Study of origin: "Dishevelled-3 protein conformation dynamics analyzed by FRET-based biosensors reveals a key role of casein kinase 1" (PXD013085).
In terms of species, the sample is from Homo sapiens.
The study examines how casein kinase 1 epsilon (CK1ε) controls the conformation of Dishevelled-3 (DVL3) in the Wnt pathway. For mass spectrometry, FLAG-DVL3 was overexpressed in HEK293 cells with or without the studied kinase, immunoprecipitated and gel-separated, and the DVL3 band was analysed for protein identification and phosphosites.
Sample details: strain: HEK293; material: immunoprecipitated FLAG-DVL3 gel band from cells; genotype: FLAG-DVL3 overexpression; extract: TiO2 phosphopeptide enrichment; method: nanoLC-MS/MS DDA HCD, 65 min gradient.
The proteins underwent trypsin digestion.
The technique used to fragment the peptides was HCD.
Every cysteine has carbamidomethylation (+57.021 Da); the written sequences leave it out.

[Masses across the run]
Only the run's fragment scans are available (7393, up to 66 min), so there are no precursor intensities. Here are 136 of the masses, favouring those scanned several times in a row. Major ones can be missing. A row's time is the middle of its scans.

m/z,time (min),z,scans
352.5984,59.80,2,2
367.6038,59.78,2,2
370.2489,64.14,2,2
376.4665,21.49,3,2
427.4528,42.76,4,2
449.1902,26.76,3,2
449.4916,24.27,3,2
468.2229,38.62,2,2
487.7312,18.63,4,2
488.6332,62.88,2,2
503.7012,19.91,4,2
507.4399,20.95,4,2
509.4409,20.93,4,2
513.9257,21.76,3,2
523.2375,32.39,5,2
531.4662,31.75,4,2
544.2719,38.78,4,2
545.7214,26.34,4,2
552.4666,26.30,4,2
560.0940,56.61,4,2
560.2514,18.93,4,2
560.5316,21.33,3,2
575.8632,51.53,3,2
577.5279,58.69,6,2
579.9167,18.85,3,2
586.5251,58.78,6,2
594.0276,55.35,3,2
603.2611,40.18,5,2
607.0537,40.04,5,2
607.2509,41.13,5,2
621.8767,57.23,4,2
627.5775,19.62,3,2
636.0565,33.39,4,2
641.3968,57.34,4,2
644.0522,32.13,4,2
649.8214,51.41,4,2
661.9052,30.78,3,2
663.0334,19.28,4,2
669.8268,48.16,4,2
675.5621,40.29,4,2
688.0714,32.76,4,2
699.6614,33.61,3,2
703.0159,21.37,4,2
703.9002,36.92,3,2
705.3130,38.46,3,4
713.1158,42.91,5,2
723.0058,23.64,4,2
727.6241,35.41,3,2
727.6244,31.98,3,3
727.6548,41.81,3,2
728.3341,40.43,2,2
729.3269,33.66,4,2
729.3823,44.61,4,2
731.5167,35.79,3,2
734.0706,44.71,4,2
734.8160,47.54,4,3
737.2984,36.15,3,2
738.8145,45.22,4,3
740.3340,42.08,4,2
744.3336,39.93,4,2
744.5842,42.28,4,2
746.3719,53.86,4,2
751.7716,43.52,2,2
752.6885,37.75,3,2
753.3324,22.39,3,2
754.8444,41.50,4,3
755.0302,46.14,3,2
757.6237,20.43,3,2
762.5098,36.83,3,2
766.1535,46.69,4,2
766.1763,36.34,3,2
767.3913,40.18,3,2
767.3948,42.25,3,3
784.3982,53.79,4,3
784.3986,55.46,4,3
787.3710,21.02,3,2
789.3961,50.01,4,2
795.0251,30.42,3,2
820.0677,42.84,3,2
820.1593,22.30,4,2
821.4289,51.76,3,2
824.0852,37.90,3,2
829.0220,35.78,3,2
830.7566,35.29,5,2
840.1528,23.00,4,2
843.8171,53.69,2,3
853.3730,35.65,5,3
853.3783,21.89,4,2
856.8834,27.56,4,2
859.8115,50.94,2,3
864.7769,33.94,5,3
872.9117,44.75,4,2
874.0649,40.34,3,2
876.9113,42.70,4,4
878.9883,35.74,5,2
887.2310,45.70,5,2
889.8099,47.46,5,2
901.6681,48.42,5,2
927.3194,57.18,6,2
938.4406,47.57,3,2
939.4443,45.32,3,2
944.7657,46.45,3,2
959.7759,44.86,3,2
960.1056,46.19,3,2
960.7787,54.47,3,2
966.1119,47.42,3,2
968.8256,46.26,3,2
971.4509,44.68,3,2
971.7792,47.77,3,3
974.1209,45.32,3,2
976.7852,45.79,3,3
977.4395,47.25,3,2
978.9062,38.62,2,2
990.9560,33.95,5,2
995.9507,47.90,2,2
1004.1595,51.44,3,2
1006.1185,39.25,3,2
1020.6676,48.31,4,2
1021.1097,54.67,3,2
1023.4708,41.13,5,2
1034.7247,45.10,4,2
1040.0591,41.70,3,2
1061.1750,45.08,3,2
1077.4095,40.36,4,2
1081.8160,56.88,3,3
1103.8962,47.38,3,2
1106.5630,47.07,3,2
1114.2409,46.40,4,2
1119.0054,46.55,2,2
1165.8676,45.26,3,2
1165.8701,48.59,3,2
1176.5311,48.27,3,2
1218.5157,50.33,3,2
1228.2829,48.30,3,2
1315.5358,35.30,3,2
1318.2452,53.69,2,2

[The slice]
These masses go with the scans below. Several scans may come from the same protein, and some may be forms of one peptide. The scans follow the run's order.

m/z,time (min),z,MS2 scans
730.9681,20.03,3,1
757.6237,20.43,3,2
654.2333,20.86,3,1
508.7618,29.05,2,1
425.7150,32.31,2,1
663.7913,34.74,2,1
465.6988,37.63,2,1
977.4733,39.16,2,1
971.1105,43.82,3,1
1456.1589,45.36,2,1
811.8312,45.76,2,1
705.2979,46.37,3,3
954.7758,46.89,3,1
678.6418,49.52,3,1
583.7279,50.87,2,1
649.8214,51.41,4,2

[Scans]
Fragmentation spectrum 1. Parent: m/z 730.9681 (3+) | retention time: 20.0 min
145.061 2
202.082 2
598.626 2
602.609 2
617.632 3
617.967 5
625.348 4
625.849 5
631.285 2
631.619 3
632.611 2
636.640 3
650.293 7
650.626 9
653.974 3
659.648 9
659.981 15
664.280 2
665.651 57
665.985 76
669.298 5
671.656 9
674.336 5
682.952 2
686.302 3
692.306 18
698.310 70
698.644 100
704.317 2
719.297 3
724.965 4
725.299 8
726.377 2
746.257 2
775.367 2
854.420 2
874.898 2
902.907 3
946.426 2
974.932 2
Fragment matches:
m/z 674.336: y11^2+
m/z 775.367: y13^2+
m/z 682.952: y18^3+
m/z 145.061: b2
m/z 202.082: b3
m/z 625.348: y11-H3PO4^2+
m/z 726.377: y13-H3PO4^2+
m/z 902.907: y16-H3PO4^2+
m/z 946.426: y17-H3PO4^2+
m/z 974.932: y18-H3PO4^2+
m/z 746.257: b9-H3PO4
m/z 698.310: precursor-H3PO4^3+
m/z 724.965: precursor-H2O^3+
m/z 725.299: precursor-NH3^3+
m/z 625.849: y11-H3PO4^2+ isotope
m/z 698.644: precursor-H3PO4^3+ isotope
What it could be:
- SGGSGS[Phospho]ESDHTTRSS[Phospho]LRGPR | 0.20
- SGGSGS[Phospho]ESDHTTRS[Phospho]SLRGPR | 0.20
- SGGSGS[Phospho]ESDHT[Phospho]TRSSLRGPR | 0.15
- SGGSGS[Phospho]ESDHTT[Phospho]RSSLRGPR | 0.10
- other | 0.35

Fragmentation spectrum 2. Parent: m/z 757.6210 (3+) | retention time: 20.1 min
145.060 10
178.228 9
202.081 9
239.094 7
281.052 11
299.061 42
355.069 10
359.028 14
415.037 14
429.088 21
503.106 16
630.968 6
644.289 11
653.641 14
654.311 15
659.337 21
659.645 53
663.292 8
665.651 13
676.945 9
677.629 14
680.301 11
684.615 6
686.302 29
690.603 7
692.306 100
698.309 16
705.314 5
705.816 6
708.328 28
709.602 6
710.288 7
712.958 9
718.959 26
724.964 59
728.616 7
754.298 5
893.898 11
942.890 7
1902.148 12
Fragment matches:
m/z 754.298: y11^2+
m/z 690.603: y17^3+
m/z 709.602: y18^3+
m/z 728.616: y19^3+
m/z 145.060: b2
m/z 202.081: b3
m/z 705.314: y11-H3PO4^2+
m/z 942.890: y16-H3PO4^2+
m/z 724.964: precursor-H3PO4^3+
m/z 705.816: y11-H3PO4^2+ isotope
What it could be:
- SGGSGSESDHT[Phospho]TRS[Phospho]S[Phospho]LRGPR | 0.15
- SGGSGSESDHTT[Phospho]RS[Phospho]S[Phospho]LRGPR | 0.15
- SGGSGSESDHT[Phospho]T[Phospho]RSS[Phospho]LRGPR | 0.10
- SGGSGSESDHT[Phospho]T[Phospho]RS[Phospho]SLRGPR | 0.10
- other | 0.50

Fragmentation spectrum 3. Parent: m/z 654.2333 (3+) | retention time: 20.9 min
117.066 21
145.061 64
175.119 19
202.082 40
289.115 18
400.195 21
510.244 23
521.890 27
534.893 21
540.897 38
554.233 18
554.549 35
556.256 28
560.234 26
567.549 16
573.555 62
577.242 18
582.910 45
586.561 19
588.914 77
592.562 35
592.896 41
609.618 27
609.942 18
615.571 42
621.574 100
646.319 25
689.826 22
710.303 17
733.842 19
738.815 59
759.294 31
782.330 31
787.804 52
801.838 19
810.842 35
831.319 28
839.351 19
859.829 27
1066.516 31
Fragment matches:
m/z 175.119: y1
m/z 400.195: y6^2+
m/z 145.061: b2
m/z 202.082: b3
m/z 289.115: b4
m/z 510.244: y8-H3PO4^2+
m/z 759.294: y12-H3PO4^2+
m/z 787.804: y13-H3PO4^2+
m/z 831.319: y14-H3PO4^2+
m/z 859.829: y15-H3PO4^2+
m/z 117.066: a2
m/z 621.574: precursor-H3PO4^3+
What it could be:
- SGGSGSES[Phospho]DHT[Phospho]TRS[Phospho]SLR | 0.10
- SGGSGSES[Phospho]DHT[Phospho]TRSS[Phospho]LR | 0.10
- SGGSGSES[Phospho]DHT[Phospho]T[Phospho]RSSLR | 0.10
- SGGSGS[Phospho]ESDHT[Phospho]TRS[Phospho]SLR | 0.10
- other | 0.60

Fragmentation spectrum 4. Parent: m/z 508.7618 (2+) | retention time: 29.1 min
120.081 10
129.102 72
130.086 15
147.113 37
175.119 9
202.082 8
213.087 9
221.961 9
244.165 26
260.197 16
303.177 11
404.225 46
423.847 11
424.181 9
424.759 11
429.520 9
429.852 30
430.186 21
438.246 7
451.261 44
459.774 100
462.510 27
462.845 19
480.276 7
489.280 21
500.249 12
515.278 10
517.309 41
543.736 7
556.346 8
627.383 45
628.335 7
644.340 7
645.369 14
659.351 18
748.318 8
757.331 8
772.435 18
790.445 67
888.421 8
Fragment matches:
m/z 147.113: y1
m/z 260.197: y2
m/z 244.165: y4^2+
m/z 888.421: y7
m/z 757.331: b6
m/z 129.102: y1-H2O
m/z 130.086: y1-NH3
m/z 556.346: y5-H3PO4
m/z 627.383: y6-H3PO4
m/z 790.445: y7-H3PO4
m/z 659.351: b6-H3PO4
m/z 772.435: b7-H3PO4
m/z 459.774: precursor-H3PO4^2+
m/z 500.249: precursor-NH3^2+
What it could be:
- KYAS[Phospho]NLLK | 0.99

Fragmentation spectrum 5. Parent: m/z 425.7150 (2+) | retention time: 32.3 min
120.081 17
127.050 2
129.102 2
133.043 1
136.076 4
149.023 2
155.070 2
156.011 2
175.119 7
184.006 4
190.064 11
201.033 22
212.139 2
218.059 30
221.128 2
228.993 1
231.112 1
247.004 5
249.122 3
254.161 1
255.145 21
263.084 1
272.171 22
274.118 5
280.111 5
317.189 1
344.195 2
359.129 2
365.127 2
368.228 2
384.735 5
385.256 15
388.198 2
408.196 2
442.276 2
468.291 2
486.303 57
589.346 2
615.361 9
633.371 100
Fragment matches:
m/z 175.119: y1
m/z 272.171: y2
m/z 385.256: y3
m/z 486.303: y4
m/z 633.371: y5
m/z 317.189: y5^2+
m/z 218.059: b2
m/z 365.127: b3
m/z 254.161: y2-H2O
m/z 255.145: y2-NH3
m/z 368.228: y3-NH3
m/z 468.291: y4-H2O
m/z 615.361: y5-H2O
m/z 388.198: y6-H2O^2+
m/z 190.064: a2
m/z 221.128: internal FT-CO
m/z 231.112: internal FT-H2O
m/z 249.122: internal FT
m/z 120.081: immonium F
m/z 133.043: immonium C(cam)
What it could be:
- GCFTLPR | 0.98

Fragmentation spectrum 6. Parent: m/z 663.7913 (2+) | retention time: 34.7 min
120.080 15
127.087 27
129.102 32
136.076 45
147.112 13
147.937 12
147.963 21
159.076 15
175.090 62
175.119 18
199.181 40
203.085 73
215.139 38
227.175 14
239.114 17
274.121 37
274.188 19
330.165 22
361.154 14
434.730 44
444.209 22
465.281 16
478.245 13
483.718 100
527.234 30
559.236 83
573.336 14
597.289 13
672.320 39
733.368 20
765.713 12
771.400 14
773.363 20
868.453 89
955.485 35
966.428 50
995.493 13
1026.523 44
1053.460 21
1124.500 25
Fragment matches:
m/z 175.119: y1
m/z 274.188: y2
m/z 573.336: y5
m/z 966.428: y8
m/z 483.718: y8^2+
m/z 1053.460: y9
m/z 527.234: y9^2+
m/z 1124.500: y10
m/z 203.085: b2
m/z 274.121: b3
m/z 361.154: b4
m/z 771.400: y7-H3PO4
m/z 868.453: y8-H3PO4
m/z 434.730: y8-H3PO4^2+
m/z 955.485: y9-H3PO4
m/z 478.245: y9-H3PO4^2+
m/z 1026.523: y10-H3PO4
m/z 175.090: a2
m/z 159.076: internal AS
What it could be:
- AMASPES[Phospho]GLEVR | 0.99

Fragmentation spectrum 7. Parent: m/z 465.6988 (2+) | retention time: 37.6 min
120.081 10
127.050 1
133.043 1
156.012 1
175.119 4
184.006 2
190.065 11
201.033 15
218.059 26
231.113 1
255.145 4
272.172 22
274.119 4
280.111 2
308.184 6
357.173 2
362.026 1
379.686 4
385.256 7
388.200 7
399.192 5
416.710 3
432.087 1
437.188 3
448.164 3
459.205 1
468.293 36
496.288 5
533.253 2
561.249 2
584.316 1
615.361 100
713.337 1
Compared with scan 5, this peptide measures about 79.97 Da heavier. Recurring here: that scan's b2, y1, y2 and y3. Shifted by that mass, divided by the ion's charge: scan 5's y5 to 713.337, y5^2+ to 357.173.
Fragment matches:
m/z 175.119: y1
m/z 272.172: y2
m/z 385.256: y3
m/z 713.337: y5
m/z 357.173: y5^2+
m/z 437.188: y6^2+
m/z 218.059: b2
m/z 255.145: y2-NH3
m/z 468.293: y4-H3PO4
m/z 615.361: y5-H3PO4
m/z 308.184: y5-H3PO4^2+
m/z 388.200: y6-H3PO4^2+
m/z 448.164: b4-H3PO4
m/z 561.249: b5-H3PO4
m/z 190.065: a2
m/z 416.710: precursor-H3PO4^2+
m/z 120.081: immonium F
m/z 133.043: immonium C(cam)
What it could be:
- GCFT[Phospho]LPR | 0.99

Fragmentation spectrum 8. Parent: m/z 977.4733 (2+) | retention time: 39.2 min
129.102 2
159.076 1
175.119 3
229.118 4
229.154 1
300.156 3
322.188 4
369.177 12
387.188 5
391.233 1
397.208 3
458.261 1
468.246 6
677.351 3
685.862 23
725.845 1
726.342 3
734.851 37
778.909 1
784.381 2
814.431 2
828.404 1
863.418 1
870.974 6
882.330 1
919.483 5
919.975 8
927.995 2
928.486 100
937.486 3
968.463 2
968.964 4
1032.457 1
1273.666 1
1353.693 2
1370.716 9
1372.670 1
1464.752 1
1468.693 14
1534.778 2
Fragment matches:
m/z 175.119: y1
m/z 322.188: y2
m/z 1032.457: y8
m/z 1468.693: y12
m/z 734.851: y12^2+
m/z 784.381: y13^2+
m/z 863.418: y15^2+
m/z 229.118: b2
m/z 300.156: b3
m/z 387.188: b4
m/z 1273.666: y11-H3PO4
m/z 1370.716: y12-H3PO4
m/z 685.862: y12-H3PO4^2+
m/z 725.845: y12-H2O^2+
m/z 726.342: y12-NH3^2+
m/z 778.909: y14-H3PO4^2+
m/z 814.431: y15-H3PO4^2+
m/z 870.974: y16-H3PO4^2+
m/z 369.177: b4-H2O
m/z 468.246: b5-H2O
m/z 1534.778: b15-H3PO4
m/z 928.486: precursor-H3PO4^2+
m/z 968.463: precursor-H2O^2+
m/z 968.964: precursor-NH3^2+
m/z 159.076: internal AS
What it could be:
- DLASVPPELTASRQS[Phospho]FR | 0.50
- DLASVPPELTAS[Phospho]RQSFR | 0.30
- DLASVPPELT[Phospho]ASRQSFR | 0.15

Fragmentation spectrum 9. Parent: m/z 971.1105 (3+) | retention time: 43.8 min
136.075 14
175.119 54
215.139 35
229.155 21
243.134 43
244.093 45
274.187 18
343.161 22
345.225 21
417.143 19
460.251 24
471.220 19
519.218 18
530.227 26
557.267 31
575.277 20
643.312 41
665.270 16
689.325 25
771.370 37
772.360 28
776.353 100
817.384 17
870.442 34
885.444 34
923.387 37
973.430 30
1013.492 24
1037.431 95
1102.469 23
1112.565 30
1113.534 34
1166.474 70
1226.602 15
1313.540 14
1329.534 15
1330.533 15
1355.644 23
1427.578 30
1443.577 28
Fragment matches:
m/z 175.119: y1
m/z 274.187: y2
m/z 345.225: y3
m/z 460.251: y4
m/z 575.277: y5
m/z 689.325: y6
m/z 776.353: y7
m/z 1329.534: y11
m/z 665.270: y11^2+
m/z 1443.577: y12
m/z 243.134: b2
m/z 772.360: b7
m/z 885.444: b8
m/z 1013.492: b9
m/z 1112.565: b10
m/z 1226.602: b11
m/z 1355.644: b12
m/z 557.267: y5-H2O
m/z 215.139: a2
m/z 244.093: internal NE
m/z 343.161: internal VNE
m/z 417.143: internal PGDM[Oxidation]
m/z 471.220: internal QVNE
m/z 530.227: internal PGDM[Oxidation]L
m/z 643.312: internal PGDM[Oxidation]LL
m/z 1330.533: y11 isotope
What it could be:
- IEPGDM[Oxidation]LLQVNEINFENM[Dioxidation]SNDDAVR | 0.70
- IEP[Oxidation]GDMLLQVNEINFENM[Dioxidation]SNDDAVR | 0.20

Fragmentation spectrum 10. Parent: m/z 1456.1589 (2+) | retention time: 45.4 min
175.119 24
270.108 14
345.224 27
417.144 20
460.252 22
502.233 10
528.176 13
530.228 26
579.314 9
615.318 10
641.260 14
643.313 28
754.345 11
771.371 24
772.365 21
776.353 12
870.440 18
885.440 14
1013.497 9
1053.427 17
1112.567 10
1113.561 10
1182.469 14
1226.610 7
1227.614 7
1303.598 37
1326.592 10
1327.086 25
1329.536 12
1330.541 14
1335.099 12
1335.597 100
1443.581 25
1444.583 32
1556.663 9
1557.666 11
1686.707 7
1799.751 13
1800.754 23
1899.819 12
Fragment matches:
m/z 175.119: y1
m/z 345.224: y3
m/z 460.252: y4
m/z 776.353: y7
m/z 1053.427: y9
m/z 1182.469: y10
m/z 1329.536: y11
m/z 1443.581: y12
m/z 1556.663: y13
m/z 1799.751: y15
m/z 1335.099: y23^2+
m/z 885.440: b8
m/z 1013.497: b9
m/z 1112.567: b10
m/z 1226.610: b11
m/z 1326.592: y23-NH3^2+
m/z 641.260: b6-H2O
m/z 754.345: b7-H2O
m/z 270.108: internal PGD
m/z 417.144: internal PGDM[Oxidation]
m/z 530.228: internal PGDM[Oxidation]L
m/z 643.313: internal PGDM[Oxidation]LL
m/z 1227.614: b11 isotope
m/z 1327.086: y23-NH3^2+ isotope
m/z 1330.541: y11 isotope
m/z 1444.583: y12 isotope
m/z 1557.666: y13 isotope
m/z 1800.754: y15 isotope
What it could be:
- IEPGDM[Oxidation]LLQVNEINFENM[Dioxidation]SNDDAVR | 0.70
- IEP[Oxidation]GDMLLQVNEINFENM[Dioxidation]SNDDAVR | 0.20

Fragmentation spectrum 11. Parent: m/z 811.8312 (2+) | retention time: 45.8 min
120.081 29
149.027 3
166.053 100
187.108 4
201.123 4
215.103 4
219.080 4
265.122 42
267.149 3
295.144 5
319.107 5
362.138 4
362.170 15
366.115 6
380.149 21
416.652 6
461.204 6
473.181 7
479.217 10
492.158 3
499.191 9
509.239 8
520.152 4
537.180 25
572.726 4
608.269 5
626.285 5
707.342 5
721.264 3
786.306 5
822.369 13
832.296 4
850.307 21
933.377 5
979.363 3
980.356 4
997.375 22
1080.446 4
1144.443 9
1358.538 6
Fragment matches:
m/z 166.053: y1
m/z 265.122: y2
m/z 380.149: y3
m/z 479.217: y4
m/z 626.285: y5
m/z 366.115: b3
m/z 537.180: b5
m/z 721.264: b7
m/z 850.307: b8
m/z 997.375: b9
m/z 1144.443: b10
m/z 1358.538: b12
m/z 201.123: y2-CH4SO
m/z 362.138: y3-H2O
m/z 461.204: y4-H2O
m/z 608.269: y5-H2O
m/z 520.152: b5-NH3
m/z 832.296: b8-H2O
m/z 979.363: b9-H2O
m/z 980.356: b9-NH3
m/z 187.108: internal VD-CO
m/z 215.103: internal VD
m/z 267.149: internal FF-CO
m/z 295.144: internal FF
m/z 362.170: internal FVD
m/z 509.239: internal FFVD
m/z 707.342: internal PSEFFV
m/z 120.081: immonium F
What it could be:
- M[Dioxidation]AMGNPSEFFVDVM[Oxidation] | 0.55
- MAM[Dioxidation]GNPSEFFVDVM[Oxidation] | 0.30

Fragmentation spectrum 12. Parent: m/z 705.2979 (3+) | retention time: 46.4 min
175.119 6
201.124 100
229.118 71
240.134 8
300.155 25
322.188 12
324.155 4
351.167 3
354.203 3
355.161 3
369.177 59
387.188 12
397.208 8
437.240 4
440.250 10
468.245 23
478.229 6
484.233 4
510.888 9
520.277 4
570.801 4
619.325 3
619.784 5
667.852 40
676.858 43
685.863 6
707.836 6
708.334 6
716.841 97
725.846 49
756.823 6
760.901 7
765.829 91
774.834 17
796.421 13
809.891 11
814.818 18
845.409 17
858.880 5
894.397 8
Fragment matches:
m/z 175.119: y1
m/z 322.188: y2
m/z 814.818: y12^2+
m/z 229.118: b2
m/z 300.155: b3
m/z 387.188: b4
m/z 765.829: y12-H3PO4^2+
m/z 858.880: y14-H3PO4^2+
m/z 894.397: y15-H3PO4^2+
m/z 369.177: b4-H2O
m/z 468.245: b5-H2O
m/z 201.124: a2
m/z 324.155: internal PPE
m/z 437.240: internal PPEL
What it could be:
- DLASVPPELT[Phospho]AS[Phospho]RQS[Phospho]FR | 0.30
- DLAS[Phospho]VPPELTAS[Phospho]RQS[Phospho]FR | 0.25
- DLAS[Phospho]VPPELT[Phospho]ASRQS[Phospho]FR | 0.15
- DLAS[Phospho]VPPELT[Phospho]AS[Phospho]RQSFR | 0.10
- other | 0.20

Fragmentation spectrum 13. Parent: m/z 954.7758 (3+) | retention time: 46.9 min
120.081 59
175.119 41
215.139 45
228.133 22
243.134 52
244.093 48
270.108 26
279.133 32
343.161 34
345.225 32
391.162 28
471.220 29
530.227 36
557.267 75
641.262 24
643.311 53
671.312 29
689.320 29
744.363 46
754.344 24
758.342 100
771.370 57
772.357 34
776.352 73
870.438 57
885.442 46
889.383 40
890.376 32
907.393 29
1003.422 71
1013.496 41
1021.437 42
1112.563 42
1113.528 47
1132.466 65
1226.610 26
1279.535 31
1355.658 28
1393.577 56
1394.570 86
Fragment matches:
m/z 175.119: y1
m/z 345.225: y3
m/z 689.320: y6
m/z 776.352: y7
m/z 907.393: y8
m/z 1021.437: y9
m/z 1394.570: y12
m/z 243.134: b2
m/z 772.357: b7
m/z 885.442: b8
m/z 1013.496: b9
m/z 1112.563: b10
m/z 1226.610: b11
m/z 1355.658: b12
m/z 557.267: y5-H2O
m/z 279.133: y5-H2O^2+
m/z 671.312: y6-H2O
m/z 758.342: y7-H2O
m/z 889.383: y8-H2O
m/z 890.376: y8-NH3
m/z 1003.422: y9-H2O
m/z 1132.466: y10-H2O
m/z 1279.535: y11-H2O
m/z 641.262: b6-H2O
m/z 754.344: b7-H2O
m/z 215.139: a2
m/z 744.363: a7
m/z 228.133: internal QV
m/z 244.093: internal NE
m/z 270.108: internal PGD
m/z 343.161: internal VNE
m/z 391.162: internal FEN
m/z 471.220: internal QVNE
m/z 530.227: internal PGDM[Oxidation]L
m/z 643.311: internal PGDM[Oxidation]LL
m/z 120.081: immonium F
What it could be:
- IEPGDM[Oxidation]LLQVNEIN[Ammonia-loss]FENMSNDDAVR | 0.30
- IEP[Oxidation]GDMLLQVNEIN[Ammonia-loss]FENMSNDDAVR | 0.10
- other | 0.60

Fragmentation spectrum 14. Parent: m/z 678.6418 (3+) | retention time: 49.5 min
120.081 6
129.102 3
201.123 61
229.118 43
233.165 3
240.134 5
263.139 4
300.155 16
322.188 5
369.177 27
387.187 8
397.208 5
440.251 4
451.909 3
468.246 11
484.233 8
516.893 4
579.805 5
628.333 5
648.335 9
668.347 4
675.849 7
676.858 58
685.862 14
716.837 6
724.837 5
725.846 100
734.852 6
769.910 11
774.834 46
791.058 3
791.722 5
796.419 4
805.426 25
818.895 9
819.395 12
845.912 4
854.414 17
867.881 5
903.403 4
Fragment matches:
m/z 322.188: y2
m/z 774.834: y12^2+
m/z 867.881: y14^2+
m/z 903.403: y15^2+
m/z 229.118: b2
m/z 300.155: b3
m/z 387.187: b4
m/z 725.846: y12-H3PO4^2+
m/z 818.895: y14-H3PO4^2+
m/z 854.414: y15-H3PO4^2+
m/z 369.177: b4-H2O
m/z 468.246: b5-H2O
m/z 201.123: a2
m/z 120.081: immonium F
m/z 819.395: y14-H3PO4^2+ isotope
What it could be:
- DLASVPPELTAS[Phospho]RQS[Phospho]FR | 0.45
- DLASVPPELT[Phospho]ASRQS[Phospho]FR | 0.25
- DLASVPPELT[Phospho]AS[Phospho]RQSFR | 0.15

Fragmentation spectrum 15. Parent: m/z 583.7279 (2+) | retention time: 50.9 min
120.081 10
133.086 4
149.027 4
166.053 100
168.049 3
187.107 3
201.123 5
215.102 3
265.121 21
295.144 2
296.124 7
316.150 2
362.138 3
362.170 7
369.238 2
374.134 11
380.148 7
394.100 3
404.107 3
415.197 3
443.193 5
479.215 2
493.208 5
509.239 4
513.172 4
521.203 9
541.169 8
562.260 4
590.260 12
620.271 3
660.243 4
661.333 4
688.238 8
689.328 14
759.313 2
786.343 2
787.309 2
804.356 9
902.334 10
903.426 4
Fragment matches:
m/z 166.053: y1
m/z 265.121: y2
m/z 380.148: y3
m/z 479.215: y4
m/z 394.100: b3
m/z 541.169: b4
m/z 688.238: b5
m/z 787.309: b6
m/z 902.334: b7
m/z 201.123: y2-CH4SO
m/z 316.150: y3-CH4SO
m/z 362.138: y3-H2O
m/z 296.124: b3-H3PO4
m/z 443.193: b4-H3PO4
m/z 590.260: b5-H3PO4
m/z 689.328: b6-H3PO4
m/z 804.356: b7-H3PO4
m/z 903.426: b8-H3PO4
m/z 513.172: a4
m/z 660.243: a5
m/z 759.313: a6
m/z 187.107: internal VD-CO
m/z 215.102: internal VD
m/z 295.144: internal FF
m/z 362.170: internal FVD
m/z 509.239: internal FFVD
m/z 120.081: immonium F
What it could be:
- PS[Phospho]EFFVDVM[Oxidation] | 0.99

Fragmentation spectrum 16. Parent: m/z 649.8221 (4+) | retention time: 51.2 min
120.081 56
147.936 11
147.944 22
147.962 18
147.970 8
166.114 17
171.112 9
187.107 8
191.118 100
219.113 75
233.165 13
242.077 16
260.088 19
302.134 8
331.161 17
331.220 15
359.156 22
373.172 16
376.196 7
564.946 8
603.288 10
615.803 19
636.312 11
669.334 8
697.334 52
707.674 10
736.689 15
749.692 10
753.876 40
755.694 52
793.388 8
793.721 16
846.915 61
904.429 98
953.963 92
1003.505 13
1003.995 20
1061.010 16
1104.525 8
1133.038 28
Fragment matches:
m/z 331.220: y2
m/z 166.114: y2^2+
m/z 376.196: y6^2+
m/z 615.803: y10^2+
m/z 697.334: y11^2+
m/z 753.876: y12^2+
m/z 846.915: y13^2+
m/z 564.946: y13^3+
m/z 603.288: y14^3+
m/z 953.963: y15^2+
m/z 636.312: y15^3+
m/z 1003.505: y16^2+
m/z 669.334: y16^3+
m/z 1061.010: y17^2+
m/z 707.674: y17^3+
m/z 1104.525: y18^2+
m/z 736.689: y18^3+
m/z 1133.038: y19^2+
m/z 755.694: y19^3+
m/z 793.388: y20^3+
m/z 219.113: b2
m/z 191.118: a2
m/z 171.112: internal IG
m/z 242.077: internal GSD-H2O
m/z 260.088: internal GSD
m/z 302.134: internal SDV
m/z 359.156: internal GSDV
m/z 373.172: internal IGSD
m/z 120.081: immonium F
m/z 793.721: y20^3+ isotope
What it could be:
- AFIGSDVVDWLYHNVEGFTDRR | 0.99

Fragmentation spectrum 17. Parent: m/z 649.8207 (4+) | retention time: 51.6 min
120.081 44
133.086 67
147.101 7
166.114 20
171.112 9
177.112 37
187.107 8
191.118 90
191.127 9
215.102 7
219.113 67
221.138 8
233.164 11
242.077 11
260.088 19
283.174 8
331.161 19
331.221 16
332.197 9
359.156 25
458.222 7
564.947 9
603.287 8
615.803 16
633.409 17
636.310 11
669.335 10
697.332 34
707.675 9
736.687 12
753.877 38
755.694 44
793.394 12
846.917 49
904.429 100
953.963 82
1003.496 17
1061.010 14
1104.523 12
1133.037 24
Same precursor as scan 16 and at about the same time. Recurring here: that scan's y16^3+, y17^2+, y17^3+, y18^2+, y18^3+, y19^2+, y19^3+ and y20^3+.
Fragment matches:
m/z 331.221: y2
m/z 166.114: y2^2+
m/z 615.803: y10^2+
m/z 697.332: y11^2+
m/z 753.877: y12^2+
m/z 846.917: y13^2+
m/z 564.947: y13^3+
m/z 603.287: y14^3+
m/z 953.963: y15^2+
m/z 636.310: y15^3+
m/z 1003.496: y16^2+
m/z 669.335: y16^3+
m/z 1061.010: y17^2+
m/z 707.675: y17^3+
m/z 1104.523: y18^2+
m/z 736.687: y18^3+
m/z 1133.037: y19^2+
m/z 755.694: y19^3+
m/z 793.394: y20^3+
m/z 219.113: b2
m/z 332.197: b3
m/z 191.118: a2
m/z 171.112: internal IG
m/z 187.107: internal DV-CO
m/z 215.102: internal DV
m/z 242.077: internal GSD-H2O
m/z 260.088: internal GSD
m/z 359.156: internal GSDV
m/z 120.081: immonium F
What it could be:
- AFIGSDVVDWLYHNVEGFTDRR | 0.99

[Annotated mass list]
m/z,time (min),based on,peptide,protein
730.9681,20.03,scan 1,SGGSGS[Phospho]ESDHTTRSS[Phospho]LRGPR (only a guess),"DVL3, if the peptide is right"
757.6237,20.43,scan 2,SGGSGSESDHT[Phospho]TRS[Phospho]S[Phospho]LRGPR (only a guess),"DVL3, if the peptide is right"
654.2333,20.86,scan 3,SGGSGSES[Phospho]DHT[Phospho]TRS[Phospho]SLR (only a guess),"DVL3, if the peptide is right"
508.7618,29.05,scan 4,KYAS[Phospho]NLLK,DVL3
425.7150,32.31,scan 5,GCFTLPR,DVL3
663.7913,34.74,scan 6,AMASPES[Phospho]GLEVR,DVL3
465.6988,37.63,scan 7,GCFT[Phospho]LPR,DVL3
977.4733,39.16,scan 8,DLASVPPELTASRQS[Phospho]FR (site uncertain),DVL3
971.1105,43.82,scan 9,IEPGDM[Oxidation]LLQVNEINFENM[Dioxidation]SNDDAVR (site uncertain),DVL3
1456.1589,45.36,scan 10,IEPGDM[Oxidation]LLQVNEINFENM[Dioxidation]SNDDAVR (site uncertain),DVL3
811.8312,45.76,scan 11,M[Dioxidation]AMGNPSEFFVDVM[Oxidation] (site uncertain),DVL3 (or a close relative)
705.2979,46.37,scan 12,DLASVPPELT[Phospho]AS[Phospho]RQS[Phospho]FR (site uncertain),DVL3
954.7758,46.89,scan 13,IEPGDM[Oxidation]LLQVNEIN[Ammonia-loss]FENMSNDDAVR (only a guess),"DVL3, if the peptide is right"
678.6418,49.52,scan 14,DLASVPPELTAS[Phospho]RQS[Phospho]FR (site uncertain),DVL3
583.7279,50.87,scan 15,PS[Phospho]EFFVDVM[Oxidation],DVL3 (or a close relative)
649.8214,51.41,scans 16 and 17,AFIGSDVVDWLYHNVEGFTDRR,DVL3

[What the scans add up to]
- Scans 4, 5, 6, 7, 8, 9, 10, 11, 12, 14, 15, 16 and 17: 8 peptides of Segment polarity protein dishevelled homolog DVL-3 (DVL3, Q92997). These scans cover residues 293-317, 343-349, 418-429, 441-462, 466-473 and 686-716 of its 716 residues. 2 of the peptides could also come from a close relative. Scans 1, 2, 3 and 13 may belong here too.